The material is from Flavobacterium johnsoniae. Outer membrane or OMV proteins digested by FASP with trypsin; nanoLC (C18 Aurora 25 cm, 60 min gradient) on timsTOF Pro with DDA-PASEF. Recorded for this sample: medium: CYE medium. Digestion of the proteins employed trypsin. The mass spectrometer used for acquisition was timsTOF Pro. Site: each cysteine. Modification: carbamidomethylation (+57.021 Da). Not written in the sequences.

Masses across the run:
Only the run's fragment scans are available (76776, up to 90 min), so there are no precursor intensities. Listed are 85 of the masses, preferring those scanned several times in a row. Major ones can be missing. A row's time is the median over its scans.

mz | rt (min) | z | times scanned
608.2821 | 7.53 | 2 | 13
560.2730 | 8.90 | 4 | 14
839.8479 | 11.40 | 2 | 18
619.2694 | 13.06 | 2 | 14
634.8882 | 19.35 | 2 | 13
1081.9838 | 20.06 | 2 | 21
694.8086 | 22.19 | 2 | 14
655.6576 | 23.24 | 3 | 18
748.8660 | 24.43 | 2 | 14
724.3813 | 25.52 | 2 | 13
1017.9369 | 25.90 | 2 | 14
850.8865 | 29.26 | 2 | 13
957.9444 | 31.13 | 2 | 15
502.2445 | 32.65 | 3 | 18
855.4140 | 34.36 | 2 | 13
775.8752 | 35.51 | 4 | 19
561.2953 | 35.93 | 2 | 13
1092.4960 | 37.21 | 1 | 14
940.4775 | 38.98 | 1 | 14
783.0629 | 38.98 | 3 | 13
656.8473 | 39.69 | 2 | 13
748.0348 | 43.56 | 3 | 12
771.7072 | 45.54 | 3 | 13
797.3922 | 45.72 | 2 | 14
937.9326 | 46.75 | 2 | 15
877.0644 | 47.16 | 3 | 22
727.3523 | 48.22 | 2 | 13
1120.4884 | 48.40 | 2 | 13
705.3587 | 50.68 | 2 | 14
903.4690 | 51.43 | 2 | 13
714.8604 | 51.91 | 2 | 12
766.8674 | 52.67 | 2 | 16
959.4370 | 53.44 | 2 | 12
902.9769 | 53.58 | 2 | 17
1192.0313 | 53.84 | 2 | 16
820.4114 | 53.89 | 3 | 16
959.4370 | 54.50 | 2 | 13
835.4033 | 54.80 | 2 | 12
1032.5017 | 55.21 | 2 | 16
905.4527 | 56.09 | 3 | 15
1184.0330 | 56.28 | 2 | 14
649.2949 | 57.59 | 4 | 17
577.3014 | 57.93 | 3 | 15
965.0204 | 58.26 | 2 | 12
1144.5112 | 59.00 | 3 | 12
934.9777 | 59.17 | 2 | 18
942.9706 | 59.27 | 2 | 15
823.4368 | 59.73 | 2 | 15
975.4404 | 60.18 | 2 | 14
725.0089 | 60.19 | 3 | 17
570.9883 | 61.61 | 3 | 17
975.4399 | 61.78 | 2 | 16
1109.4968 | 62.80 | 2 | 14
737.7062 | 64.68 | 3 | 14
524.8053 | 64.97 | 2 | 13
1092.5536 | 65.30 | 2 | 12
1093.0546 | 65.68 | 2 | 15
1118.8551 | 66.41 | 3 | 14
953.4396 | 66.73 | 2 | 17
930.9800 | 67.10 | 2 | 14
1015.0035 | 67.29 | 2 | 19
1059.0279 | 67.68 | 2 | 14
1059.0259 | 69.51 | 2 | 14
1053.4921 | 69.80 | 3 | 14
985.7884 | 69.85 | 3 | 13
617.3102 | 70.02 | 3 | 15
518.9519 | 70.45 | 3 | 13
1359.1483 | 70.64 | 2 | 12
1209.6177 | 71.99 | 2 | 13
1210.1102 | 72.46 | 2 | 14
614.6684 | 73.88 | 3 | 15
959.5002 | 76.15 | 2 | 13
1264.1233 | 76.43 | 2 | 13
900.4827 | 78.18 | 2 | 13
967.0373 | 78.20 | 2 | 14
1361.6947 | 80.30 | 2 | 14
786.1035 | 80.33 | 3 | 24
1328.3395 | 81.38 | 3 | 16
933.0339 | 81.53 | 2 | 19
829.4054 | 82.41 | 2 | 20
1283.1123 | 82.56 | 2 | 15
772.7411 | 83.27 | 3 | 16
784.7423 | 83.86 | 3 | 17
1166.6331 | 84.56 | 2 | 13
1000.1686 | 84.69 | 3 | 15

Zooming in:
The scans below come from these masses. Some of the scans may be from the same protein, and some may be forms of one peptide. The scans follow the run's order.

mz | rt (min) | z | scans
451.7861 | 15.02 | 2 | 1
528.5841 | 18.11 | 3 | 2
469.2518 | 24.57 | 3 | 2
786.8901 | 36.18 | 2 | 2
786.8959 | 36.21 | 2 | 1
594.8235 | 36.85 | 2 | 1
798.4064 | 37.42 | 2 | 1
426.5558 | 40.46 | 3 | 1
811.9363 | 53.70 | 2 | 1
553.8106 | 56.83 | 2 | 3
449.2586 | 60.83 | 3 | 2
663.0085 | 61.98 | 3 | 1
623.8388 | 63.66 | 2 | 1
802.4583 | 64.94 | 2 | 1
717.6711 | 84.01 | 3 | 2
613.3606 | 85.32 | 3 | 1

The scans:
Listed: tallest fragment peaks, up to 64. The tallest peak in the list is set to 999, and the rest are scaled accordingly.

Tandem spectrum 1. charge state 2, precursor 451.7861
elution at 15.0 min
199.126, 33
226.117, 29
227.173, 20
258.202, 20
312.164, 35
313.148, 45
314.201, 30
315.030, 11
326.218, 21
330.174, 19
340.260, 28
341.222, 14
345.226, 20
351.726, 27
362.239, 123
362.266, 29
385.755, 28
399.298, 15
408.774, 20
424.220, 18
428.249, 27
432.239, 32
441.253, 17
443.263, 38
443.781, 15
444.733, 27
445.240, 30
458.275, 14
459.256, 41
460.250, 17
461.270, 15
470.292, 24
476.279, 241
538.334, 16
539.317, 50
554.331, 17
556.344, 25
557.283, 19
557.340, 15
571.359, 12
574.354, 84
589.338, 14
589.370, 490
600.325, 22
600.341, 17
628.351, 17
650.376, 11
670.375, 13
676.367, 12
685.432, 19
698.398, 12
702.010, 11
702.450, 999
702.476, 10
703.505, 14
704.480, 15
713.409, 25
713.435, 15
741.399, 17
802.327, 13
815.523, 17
Fragment assignments: 362.239 y3, 476.279 y4, 589.370 y5, 702.450 y6, 351.726 y6^2+, 815.523 y7, 314.201 b3, 628.351 b6, 458.275 y4-H2O, 459.256 y4-NH3, 571.359 y5-H2O, 685.432 y6-NH3, 443.263 p-NH3^2+, 227.173 internal IL, 312.164 internal NSK-H2O, 330.174 internal NSK, 428.249 internal LLNS
Suggested sequence: SILLNSKK
Assignment confidence: 0.98
Source protein: Outer membrane efflux protein (Fjoh_4293, A5FBX4)

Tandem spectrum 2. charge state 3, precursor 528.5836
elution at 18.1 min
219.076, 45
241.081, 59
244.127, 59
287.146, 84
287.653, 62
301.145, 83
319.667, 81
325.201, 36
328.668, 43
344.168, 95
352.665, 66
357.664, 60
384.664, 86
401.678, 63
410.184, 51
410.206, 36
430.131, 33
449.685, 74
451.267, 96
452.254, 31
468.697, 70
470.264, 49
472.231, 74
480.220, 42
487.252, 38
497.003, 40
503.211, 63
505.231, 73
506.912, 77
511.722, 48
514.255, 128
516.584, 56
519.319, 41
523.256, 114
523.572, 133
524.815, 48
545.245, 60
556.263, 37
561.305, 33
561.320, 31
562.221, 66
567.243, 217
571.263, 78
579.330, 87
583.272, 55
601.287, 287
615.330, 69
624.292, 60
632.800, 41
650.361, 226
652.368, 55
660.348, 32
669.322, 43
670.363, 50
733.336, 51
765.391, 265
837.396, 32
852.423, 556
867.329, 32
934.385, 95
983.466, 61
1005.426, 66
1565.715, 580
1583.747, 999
Fragment assignments: 451.267 y3, 579.330 y4, 650.361 y5, 765.391 y6, 852.423 y7, 983.466 y8, 632.800 y11^2+, 514.255 b4, 601.287 b5, 301.145 b5^2+, 410.184 b7^2+, 934.385 b8, 1005.426 b9, 503.211 b9^2+, 567.243 b10^2+, 583.272 b5-H2O, 357.664 b6-H2O^2+, 1583.747 p
Suggested sequence: YRGHSMSDAQLYR
Assignment confidence: 0.99
Source protein: Pyruvate dehydrogenase E1 component subunit alpha (pdhA, A0A1M5GET3)

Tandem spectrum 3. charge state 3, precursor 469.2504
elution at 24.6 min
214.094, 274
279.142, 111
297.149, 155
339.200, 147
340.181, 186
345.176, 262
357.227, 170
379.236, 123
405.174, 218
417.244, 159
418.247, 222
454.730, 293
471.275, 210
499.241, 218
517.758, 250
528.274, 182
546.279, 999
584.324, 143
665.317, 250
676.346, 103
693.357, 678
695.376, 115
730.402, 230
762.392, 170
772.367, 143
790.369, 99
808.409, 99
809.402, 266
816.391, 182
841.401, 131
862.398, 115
Fragment assignments: 417.244 y3, 546.279 y4, 693.357 y5, 528.274 y4-H2O, 790.369 y6-NH3, 339.200 b3-H2O, 340.181 b3-NH3, 695.376 b6-H2O
Suggested sequence: KDLNKNFEELR
Assignment confidence: 0.90
Source protein: Outer membrane efflux protein (Fjoh_4293, A5FBX4)

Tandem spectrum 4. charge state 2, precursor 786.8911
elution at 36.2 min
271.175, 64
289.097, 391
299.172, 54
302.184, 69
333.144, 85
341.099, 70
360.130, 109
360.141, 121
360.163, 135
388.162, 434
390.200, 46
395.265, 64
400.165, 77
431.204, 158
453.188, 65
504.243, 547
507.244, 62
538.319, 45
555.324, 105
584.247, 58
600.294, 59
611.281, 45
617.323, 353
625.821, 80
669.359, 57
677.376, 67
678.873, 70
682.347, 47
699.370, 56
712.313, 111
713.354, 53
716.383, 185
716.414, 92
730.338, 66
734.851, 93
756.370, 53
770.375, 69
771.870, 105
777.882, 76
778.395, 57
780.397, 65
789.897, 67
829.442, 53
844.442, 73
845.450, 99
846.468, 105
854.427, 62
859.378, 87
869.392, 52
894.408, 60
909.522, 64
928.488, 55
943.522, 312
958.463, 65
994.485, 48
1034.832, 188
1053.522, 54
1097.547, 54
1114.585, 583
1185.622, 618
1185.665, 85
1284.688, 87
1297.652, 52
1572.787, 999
Fragment assignments: 390.200 y3, 504.243 y4, 617.323 y5, 716.383 y6, 844.442 y7, 943.522 y8, 1114.585 y10, 1185.622 y11, 1284.688 y12, 289.097 b3, 388.162 b4, 1297.652 b13, 600.294 y5-NH3, 699.370 y6-NH3, 1097.547 y10-NH3, 669.359 y13-H2O^2+, 712.313 b8-NH3, 777.882 p-H2O^2+, 778.395 p-NH3^2+, 1572.787 p, 299.172 internal GAVA
Suggested sequence: CGAVAGNVQVLNNEK
Assignment confidence: 0.99
Source protein: Candidate beta-glycosyltransferase Glycosyltransferase family 2 (Fjoh_4840, A5FAD6)

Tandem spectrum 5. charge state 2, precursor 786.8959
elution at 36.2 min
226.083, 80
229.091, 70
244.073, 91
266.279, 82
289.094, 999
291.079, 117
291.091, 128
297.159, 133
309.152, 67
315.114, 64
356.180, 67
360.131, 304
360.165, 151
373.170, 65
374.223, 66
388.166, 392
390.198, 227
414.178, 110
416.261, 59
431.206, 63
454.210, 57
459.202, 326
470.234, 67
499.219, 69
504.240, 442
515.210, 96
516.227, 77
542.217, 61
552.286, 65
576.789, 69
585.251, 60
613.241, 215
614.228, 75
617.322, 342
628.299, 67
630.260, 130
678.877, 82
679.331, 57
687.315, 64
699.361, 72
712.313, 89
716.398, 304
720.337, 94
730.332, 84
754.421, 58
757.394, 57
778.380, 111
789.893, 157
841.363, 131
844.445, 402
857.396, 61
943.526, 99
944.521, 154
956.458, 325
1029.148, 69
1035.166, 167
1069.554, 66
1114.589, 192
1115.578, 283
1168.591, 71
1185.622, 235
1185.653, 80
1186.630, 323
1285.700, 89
Same precursor as scan 4 and at about the same time. Shared peaks include that scan's y3, y4, y5, y6, y7, y8, y10 and y11.
Fragment assignments: 390.198 y3, 504.240 y4, 617.322 y5, 716.398 y6, 844.445 y7, 943.526 y8, 1114.589 y10, 1185.622 y11, 289.094 b3, 388.166 b4, 459.202 b5, 516.227 b6, 630.260 b7, 857.396 b9, 956.458 b10, 1069.554 b11, 373.170 y3-NH3, 699.361 y6-NH3, 1168.591 y11-NH3, 613.241 b7-NH3, 712.313 b8-NH3, 431.206 a5, 778.380 p-NH3^2+, 229.091 internal NN, 1186.630 y11 M+1
Suggested sequence: CGAVAGNVQVLNNEK
Assignment confidence: 0.99
Source protein: Candidate beta-glycosyltransferase Glycosyltransferase family 2 (Fjoh_4840, A5FAD6)

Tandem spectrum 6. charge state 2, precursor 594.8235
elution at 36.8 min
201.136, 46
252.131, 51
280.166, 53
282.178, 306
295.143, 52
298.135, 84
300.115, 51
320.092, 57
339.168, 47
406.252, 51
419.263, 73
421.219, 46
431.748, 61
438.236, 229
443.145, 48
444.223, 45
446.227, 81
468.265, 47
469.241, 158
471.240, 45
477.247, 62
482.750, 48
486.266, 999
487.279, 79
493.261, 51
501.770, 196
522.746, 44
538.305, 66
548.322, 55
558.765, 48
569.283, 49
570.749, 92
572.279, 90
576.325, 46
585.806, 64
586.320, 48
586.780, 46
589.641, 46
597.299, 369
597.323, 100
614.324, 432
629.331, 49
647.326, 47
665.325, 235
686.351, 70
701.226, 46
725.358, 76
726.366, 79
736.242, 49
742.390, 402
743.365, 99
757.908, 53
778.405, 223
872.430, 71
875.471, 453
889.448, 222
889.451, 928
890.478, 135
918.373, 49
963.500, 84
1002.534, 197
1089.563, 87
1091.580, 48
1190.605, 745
Fragment assignments: 486.266 y4, 614.324 y5, 889.451 y7, 1002.534 y8, 501.770 y8^2+, 1089.563 y9, 469.241 y4-NH3, 597.299 y5-NH3, 725.358 y6-NH3, 872.430 y7-NH3, 493.261 y8-NH3^2+, 282.178 b3-H2O, 686.351 b6-NH3
Suggested sequence: VSIFQQPQNK
Assignment confidence: 0.99
Source protein: Candidate beta-glycosyltransferase Glycosyltransferase family 2 (Fjoh_4840, A5FAD6)

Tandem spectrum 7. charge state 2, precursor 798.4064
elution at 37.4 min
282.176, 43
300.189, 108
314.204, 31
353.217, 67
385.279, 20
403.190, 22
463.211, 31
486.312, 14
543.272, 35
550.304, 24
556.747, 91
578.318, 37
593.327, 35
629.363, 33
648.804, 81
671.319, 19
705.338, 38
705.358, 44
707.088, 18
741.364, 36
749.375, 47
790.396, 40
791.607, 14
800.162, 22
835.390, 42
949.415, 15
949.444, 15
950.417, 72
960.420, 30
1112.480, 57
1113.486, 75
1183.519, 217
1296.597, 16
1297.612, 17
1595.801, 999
Fragment assignments: 705.358 y6, 949.415 y8, 1112.480 y9, 556.747 y9^2+, 1183.519 y10, 1296.597 y11, 648.804 y11^2+, 300.189 b3, 282.176 b3-H2O, 629.363 b6-H2O, 314.204 internal SLI, 1113.486 y9 M+1
Suggested sequence: VSLIAYDEESGKER
Assignment confidence: 0.90
Source protein: DUF4494 domain-containing protein (SAMN05444388_10114, A0A1M5FMG6)

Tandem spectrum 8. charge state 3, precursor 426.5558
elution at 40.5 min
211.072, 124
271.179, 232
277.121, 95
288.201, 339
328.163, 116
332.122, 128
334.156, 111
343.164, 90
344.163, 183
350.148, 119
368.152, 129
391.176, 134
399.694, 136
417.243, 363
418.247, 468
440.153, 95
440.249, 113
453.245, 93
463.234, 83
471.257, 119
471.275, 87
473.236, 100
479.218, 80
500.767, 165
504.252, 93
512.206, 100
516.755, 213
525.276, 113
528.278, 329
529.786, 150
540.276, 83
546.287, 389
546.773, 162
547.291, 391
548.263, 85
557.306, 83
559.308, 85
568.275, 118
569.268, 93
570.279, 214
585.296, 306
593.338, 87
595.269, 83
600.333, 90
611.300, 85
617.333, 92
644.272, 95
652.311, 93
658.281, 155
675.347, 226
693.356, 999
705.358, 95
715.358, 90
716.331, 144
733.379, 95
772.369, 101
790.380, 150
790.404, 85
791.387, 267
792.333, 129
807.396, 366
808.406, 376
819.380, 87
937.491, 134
Relative to scan 3, this peptide measures about 128.08 Da lighter. The peaks in common include scan 3's y3, y4 and y5.
Fragment assignments: 288.201 y2, 417.243 y3, 546.287 y4, 693.356 y5, 807.396 y6, 525.276 y8^2+, 343.164 b3, 471.257 b4, 585.296 b5, 271.179 y2-NH3, 528.278 y4-H2O, 675.347 y5-H2O, 790.380 y6-NH3, 516.755 y8-NH3^2+, 453.245 b4-H2O, 568.275 b5-NH3, 557.306 a5, 504.252 internal NKNF, 808.406 y6 M+1
Suggested sequence: DLNKNFEELR
Assignment confidence: 0.99
Source protein: Outer membrane efflux protein (Fjoh_4293, A5FBX4)

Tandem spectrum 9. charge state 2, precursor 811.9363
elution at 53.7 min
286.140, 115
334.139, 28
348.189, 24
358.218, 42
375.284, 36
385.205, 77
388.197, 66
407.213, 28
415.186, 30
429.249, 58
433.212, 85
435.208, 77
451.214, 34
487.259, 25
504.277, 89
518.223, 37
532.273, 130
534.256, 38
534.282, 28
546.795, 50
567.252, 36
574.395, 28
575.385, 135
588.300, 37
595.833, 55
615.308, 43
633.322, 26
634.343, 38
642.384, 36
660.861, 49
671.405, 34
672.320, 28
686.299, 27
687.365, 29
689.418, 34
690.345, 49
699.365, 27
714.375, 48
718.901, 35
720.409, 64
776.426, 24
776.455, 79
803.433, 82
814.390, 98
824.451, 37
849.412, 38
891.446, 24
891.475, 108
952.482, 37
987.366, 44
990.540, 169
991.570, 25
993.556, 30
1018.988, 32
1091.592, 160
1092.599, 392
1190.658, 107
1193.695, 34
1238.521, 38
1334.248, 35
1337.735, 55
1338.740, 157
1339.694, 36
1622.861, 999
Fragment assignments: 574.395 y5, 689.418 y6, 776.455 y7, 891.475 y8, 990.540 y9, 1091.592 y10, 1190.658 y11, 595.833 y11^2+, 1337.735 y12, 718.901 y13^2+, 286.140 b3, 433.212 b4, 532.273 b5, 633.322 b6, 671.405 y6-H2O, 487.259 y9-NH3^2+, 660.861 y12-NH3^2+, 615.308 b6-H2O, 714.375 b7-H2O, 504.277 a5, 1622.861 p, 348.189 internal FVT
Suggested sequence: GEVFVTVDSDSIVKK
Assignment confidence: 0.99
Source protein: Candidate beta-glycosyltransferase Glycosyltransferase family 2 (Fjoh_4840, A5FAD6)

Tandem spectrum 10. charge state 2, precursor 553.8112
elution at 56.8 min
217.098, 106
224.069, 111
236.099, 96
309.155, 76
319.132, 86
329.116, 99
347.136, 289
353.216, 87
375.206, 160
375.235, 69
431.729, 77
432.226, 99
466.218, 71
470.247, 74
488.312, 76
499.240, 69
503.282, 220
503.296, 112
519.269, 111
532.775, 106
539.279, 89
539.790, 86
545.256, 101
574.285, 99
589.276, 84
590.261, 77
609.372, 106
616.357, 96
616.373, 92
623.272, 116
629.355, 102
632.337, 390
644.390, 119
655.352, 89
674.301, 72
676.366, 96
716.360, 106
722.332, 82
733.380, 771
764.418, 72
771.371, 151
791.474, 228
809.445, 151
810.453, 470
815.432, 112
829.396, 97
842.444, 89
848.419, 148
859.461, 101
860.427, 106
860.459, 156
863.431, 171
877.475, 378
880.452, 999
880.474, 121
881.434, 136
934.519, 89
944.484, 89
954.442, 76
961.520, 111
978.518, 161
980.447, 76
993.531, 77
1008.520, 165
Fragment assignments: 375.235 y3, 503.296 y4, 632.337 y5, 733.380 y6, 880.452 y7, 993.531 y8, 716.360 y6-NH3, 863.431 y7-NH3, 431.729 y7-H2O^2+
Suggested sequence: LLFTEQSIR
Assignment confidence: 0.65
Other candidates: LLFTEQSLR (0.30)
Source protein: Candidate beta-glycosyltransferase Glycosyltransferase family 2 (Fjoh_4840, A5FAD6)

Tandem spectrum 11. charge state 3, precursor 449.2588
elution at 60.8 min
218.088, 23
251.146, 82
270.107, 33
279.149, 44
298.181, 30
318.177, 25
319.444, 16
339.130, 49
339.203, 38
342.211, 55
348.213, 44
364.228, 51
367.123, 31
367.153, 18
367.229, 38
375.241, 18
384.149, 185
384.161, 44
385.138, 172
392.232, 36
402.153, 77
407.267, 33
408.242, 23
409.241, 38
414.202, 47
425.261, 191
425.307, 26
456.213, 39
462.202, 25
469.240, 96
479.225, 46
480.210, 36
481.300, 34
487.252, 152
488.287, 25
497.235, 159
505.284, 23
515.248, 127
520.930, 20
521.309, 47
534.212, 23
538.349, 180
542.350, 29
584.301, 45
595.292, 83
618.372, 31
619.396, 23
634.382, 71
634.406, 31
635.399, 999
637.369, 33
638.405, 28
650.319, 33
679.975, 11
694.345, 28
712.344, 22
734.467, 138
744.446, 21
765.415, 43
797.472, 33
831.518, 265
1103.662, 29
Fragment assignments: 425.261 y3, 538.349 y4, 635.399 y5, 734.467 y6, 831.518 y7, 515.248 b5, 618.372 y5-NH3, 270.107 b3-NH3, 384.149 b4-H2O, 385.138 b4-NH3, 497.235 b5-H2O, 694.345 b7-NH3, 487.252 a5, 407.267 internal LPVP
Suggested sequence: QTGDLPVPIHLR
Assignment confidence: 0.90
Source protein: Replication-associated recombination protein A (SAMN05444388_103400, A0A1M5LAJ1)

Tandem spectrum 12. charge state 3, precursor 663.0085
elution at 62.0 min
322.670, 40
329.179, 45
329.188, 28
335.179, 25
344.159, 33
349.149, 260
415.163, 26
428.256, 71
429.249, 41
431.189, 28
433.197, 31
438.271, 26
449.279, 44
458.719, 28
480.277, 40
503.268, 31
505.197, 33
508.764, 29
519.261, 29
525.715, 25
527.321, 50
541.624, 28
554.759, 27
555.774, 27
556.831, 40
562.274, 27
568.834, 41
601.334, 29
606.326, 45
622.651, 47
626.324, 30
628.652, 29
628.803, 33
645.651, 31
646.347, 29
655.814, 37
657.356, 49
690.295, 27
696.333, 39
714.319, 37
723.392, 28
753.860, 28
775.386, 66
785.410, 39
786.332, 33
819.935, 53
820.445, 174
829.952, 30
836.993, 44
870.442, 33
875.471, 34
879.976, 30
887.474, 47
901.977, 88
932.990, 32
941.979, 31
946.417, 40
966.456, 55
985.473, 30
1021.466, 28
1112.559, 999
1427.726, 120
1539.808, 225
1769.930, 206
Fragment assignments: 480.277 y4, 1112.559 y9, 606.326 y10^2+, 1539.808 y13, 819.935 y14^2+, 349.149 b3, 875.471 b8, 431.189 b4-NH3, 329.179 internal LTN
Suggested sequence: NAYVLTNVPEDYKGLYK
Assignment confidence: 0.90
Source protein: Candidate beta-glycosyltransferase Glycosyltransferase family 2 (Fjoh_4840, A5FAD6)

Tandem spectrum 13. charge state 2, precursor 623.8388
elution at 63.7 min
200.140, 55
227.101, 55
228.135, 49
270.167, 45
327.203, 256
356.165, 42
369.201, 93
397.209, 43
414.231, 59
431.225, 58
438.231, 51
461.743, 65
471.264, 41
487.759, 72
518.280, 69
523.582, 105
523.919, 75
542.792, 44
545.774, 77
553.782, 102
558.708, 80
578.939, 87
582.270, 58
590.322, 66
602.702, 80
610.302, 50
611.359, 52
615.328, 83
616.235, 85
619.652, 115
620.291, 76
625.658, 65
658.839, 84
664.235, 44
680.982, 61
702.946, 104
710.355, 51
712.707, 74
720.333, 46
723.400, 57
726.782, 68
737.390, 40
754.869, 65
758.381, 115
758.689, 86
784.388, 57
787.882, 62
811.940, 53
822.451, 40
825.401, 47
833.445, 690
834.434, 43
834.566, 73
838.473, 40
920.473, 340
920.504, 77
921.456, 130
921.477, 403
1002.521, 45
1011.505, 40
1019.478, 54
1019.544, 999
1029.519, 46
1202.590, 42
Fragment assignments: 833.445 y7, 920.473 y8, 1019.544 y9, 228.135 b2, 327.203 b3, 414.231 b4, 1002.521 y9-NH3, 397.209 b4-NH3, 838.473 b8-H2O, 200.140 a2, 615.328 p-NH3^2+
Suggested sequence: NLVSPFVVDEK
Assignment confidence: 0.90
Source protein: Candidate beta-glycosyltransferase Glycosyltransferase family 2 (Fjoh_4840, A5FAD6)

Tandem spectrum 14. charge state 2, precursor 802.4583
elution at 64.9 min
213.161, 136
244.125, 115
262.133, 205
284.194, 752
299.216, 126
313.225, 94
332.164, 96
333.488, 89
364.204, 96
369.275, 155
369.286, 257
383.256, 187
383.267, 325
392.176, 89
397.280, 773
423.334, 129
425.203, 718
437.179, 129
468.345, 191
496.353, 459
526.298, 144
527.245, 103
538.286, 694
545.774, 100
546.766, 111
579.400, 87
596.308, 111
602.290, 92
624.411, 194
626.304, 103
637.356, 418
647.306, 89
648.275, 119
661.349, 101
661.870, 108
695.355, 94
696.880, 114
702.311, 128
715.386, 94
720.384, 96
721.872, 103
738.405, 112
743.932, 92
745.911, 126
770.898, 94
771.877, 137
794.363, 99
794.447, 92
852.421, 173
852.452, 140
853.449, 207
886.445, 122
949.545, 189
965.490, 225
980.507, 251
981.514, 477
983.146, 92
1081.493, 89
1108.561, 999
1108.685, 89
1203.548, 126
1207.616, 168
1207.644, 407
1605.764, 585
Fragment assignments: 425.203 y3, 538.286 y4, 637.356 y5, 738.405 y6, 852.452 y7, 980.507 y8, 1108.561 y9, 1207.644 y10, 213.161 b2, 284.194 b3, 397.280 b4, 496.353 b5, 624.411 b6, 244.125 y2-H2O, 720.384 y6-H2O, 545.774 y9-H2O^2+, 949.545 b9-H2O, 369.286 a4
Suggested sequence: VLALVQQNTVLYDK
Assignment confidence: 0.99
Source protein: Replication-associated recombination protein A (SAMN05444388_103400, A0A1M5LAJ1)

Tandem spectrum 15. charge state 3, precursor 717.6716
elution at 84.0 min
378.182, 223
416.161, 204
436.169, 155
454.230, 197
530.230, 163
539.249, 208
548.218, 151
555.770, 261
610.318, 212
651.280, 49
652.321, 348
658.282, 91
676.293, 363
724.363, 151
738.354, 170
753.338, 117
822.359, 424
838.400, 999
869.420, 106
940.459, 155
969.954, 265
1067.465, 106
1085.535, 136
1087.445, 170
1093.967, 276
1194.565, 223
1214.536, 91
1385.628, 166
Fragment assignments: 652.321 y5, 838.400 y7, 738.354 y12^2+, 676.293 b6, 1067.465 b9, 1214.536 b10, 416.161 b4-H2O, 530.230 b5-NH3, 658.282 b6-H2O, 539.249 internal YLDF
Suggested sequence: NTSMLEYLDFVDAYLDNK
Assignment confidence: 0.90
Source protein: Outer membrane efflux protein (Fjoh_4293, A5FBX4)

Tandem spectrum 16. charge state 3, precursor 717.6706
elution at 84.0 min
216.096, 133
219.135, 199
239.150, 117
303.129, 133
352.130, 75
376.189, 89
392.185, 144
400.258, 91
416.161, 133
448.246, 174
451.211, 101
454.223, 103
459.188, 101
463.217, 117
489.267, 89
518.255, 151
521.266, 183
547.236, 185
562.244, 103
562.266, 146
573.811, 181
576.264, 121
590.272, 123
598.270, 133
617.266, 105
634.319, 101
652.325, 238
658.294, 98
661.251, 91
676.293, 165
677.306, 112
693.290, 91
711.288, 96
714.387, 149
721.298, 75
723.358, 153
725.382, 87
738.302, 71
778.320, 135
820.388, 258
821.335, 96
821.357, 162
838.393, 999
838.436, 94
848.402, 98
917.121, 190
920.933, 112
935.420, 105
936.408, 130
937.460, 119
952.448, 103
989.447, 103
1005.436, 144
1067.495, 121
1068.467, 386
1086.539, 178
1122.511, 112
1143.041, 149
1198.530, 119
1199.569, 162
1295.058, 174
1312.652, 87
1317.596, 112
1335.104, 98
Same precursor as scan 15 and at about the same time. Recurring here: scan 15's b6, y5 and y7.
Fragment assignments: 376.189 y3, 489.267 y4, 652.325 y5, 723.358 y6, 838.393 y7, 937.460 y8, 1199.569 y10, 1312.652 y11, 216.096 b2, 303.129 b3, 676.293 b6, 952.448 b8, 634.319 y5-H2O, 820.388 y7-H2O, 1067.495 y9-NH3, 416.161 b4-H2O, 658.294 b6-H2O, 821.357 b7-H2O, 935.420 b8-NH3, 463.217 internal DAYL
Suggested sequence: NTSMLEYLDFVDAYLDNK
Assignment confidence: 0.99
Source protein: Outer membrane efflux protein (Fjoh_4293, A5FBX4)

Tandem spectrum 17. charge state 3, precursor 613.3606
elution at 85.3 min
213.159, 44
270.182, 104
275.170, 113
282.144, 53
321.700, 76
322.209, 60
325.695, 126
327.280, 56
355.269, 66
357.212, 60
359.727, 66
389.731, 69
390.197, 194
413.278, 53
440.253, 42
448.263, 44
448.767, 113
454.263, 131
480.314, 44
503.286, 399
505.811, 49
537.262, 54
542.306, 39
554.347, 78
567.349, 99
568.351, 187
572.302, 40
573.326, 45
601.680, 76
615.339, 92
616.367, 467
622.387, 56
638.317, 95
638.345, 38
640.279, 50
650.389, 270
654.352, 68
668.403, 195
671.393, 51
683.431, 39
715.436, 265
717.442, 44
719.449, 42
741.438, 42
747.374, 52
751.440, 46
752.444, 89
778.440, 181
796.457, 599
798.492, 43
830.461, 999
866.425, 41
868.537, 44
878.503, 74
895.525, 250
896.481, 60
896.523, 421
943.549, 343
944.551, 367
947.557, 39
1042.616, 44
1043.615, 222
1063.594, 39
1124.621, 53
Fragment assignments: 275.170 y2, 390.197 y3, 503.286 y4, 616.367 y5, 715.436 y6, 830.461 y7, 943.549 y8, 1042.616 y9, 741.438 y13^2+, 357.212 b3, 454.263 b4, 567.349 b5, 668.403 b6, 796.457 b7, 895.525 b8, 448.263 b8^2+, 650.389 b6-H2O, 325.695 b6-H2O^2+, 778.440 b7-H2O, 389.731 b7-H2O^2+, 878.503 b8-NH3, 213.159 internal VL, 440.253 internal PITQ, 944.551 y8 M+1
Suggested sequence: KIDPITQVLDVILDQK
Assignment confidence: 0.99
Source protein: Pyruvate dehydrogenase E1 component subunit alpha (pdhA, A0A1M5GET3)

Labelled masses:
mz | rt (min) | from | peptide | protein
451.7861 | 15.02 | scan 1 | SILLNSKK | Outer membrane efflux protein (A5FBX4)
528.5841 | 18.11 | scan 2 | YRGHSMSDAQLYR | pdhA
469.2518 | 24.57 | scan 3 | KDLNKNFEELR | Outer membrane efflux protein (A5FBX4)
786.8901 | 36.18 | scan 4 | CGAVAGNVQVLNNEK | Candidate beta-glycosyltransferase Glycosyltransferase family 2 (A5FAD6)
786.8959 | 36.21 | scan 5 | CGAVAGNVQVLNNEK | Candidate beta-glycosyltransferase Glycosyltransferase family 2 (A5FAD6)
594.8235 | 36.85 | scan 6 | VSIFQQPQNK | Candidate beta-glycosyltransferase Glycosyltransferase family 2 (A5FAD6)
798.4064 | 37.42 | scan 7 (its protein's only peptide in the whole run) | VSLIAYDEESGKER | DUF4494 domain-containing protein (A0A1M5FMG6) (rests on one peptide)
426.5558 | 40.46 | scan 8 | DLNKNFEELR | Outer membrane efflux protein (A5FBX4)
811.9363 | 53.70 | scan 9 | GEVFVTVDSDSIVKK | Candidate beta-glycosyltransferase Glycosyltransferase family 2 (A5FAD6)
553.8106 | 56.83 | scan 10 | LLFTEQSIR (I or L uncertain) | Candidate beta-glycosyltransferase Glycosyltransferase family 2 (A5FAD6)
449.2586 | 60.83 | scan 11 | QTGDLPVPIHLR | Replication-associated recombination protein A (A0A1M5LAJ1)
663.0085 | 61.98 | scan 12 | NAYVLTNVPEDYKGLYK | Candidate beta-glycosyltransferase Glycosyltransferase family 2 (A5FAD6)
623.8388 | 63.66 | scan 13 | NLVSPFVVDEK | Candidate beta-glycosyltransferase Glycosyltransferase family 2 (A5FAD6)
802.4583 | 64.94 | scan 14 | VLALVQQNTVLYDK | Replication-associated recombination protein A (A0A1M5LAJ1)
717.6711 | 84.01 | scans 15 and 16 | NTSMLEYLDFVDAYLDNK | Outer membrane efflux protein (A5FBX4)
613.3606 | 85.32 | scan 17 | KIDPITQVLDVILDQK | pdhA

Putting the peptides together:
- Scans 1, 3, 8, 15 and 16: 4 peptides of Outer membrane efflux protein (Fjoh_4293, A5FBX4). These scans cover residues 369-404 of its 412 residues.
- Scans 2 and 17: 2 peptides of Pyruvate dehydrogenase E1 component subunit alpha (pdhA, A0A1M5GET3). These scans cover residues 242-254 and 264-279 of its 332 residues.
- Scans 4, 5, 6, 9, 10, 12 and 13: 6 peptides of Candidate beta-glycosyltransferase Glycosyltransferase family 2 (Fjoh_4840, A5FAD6). These scans cover residues 184-193, 208-222, 227-252, 336-352 and 386-394 of its 478 residues.
- Scans 11 and 14: 2 peptides of Replication-associated recombination protein A (SAMN05444388_103400, A0A1M5LAJ1). These scans cover residues 222-235 and 347-358 of its 425 residues.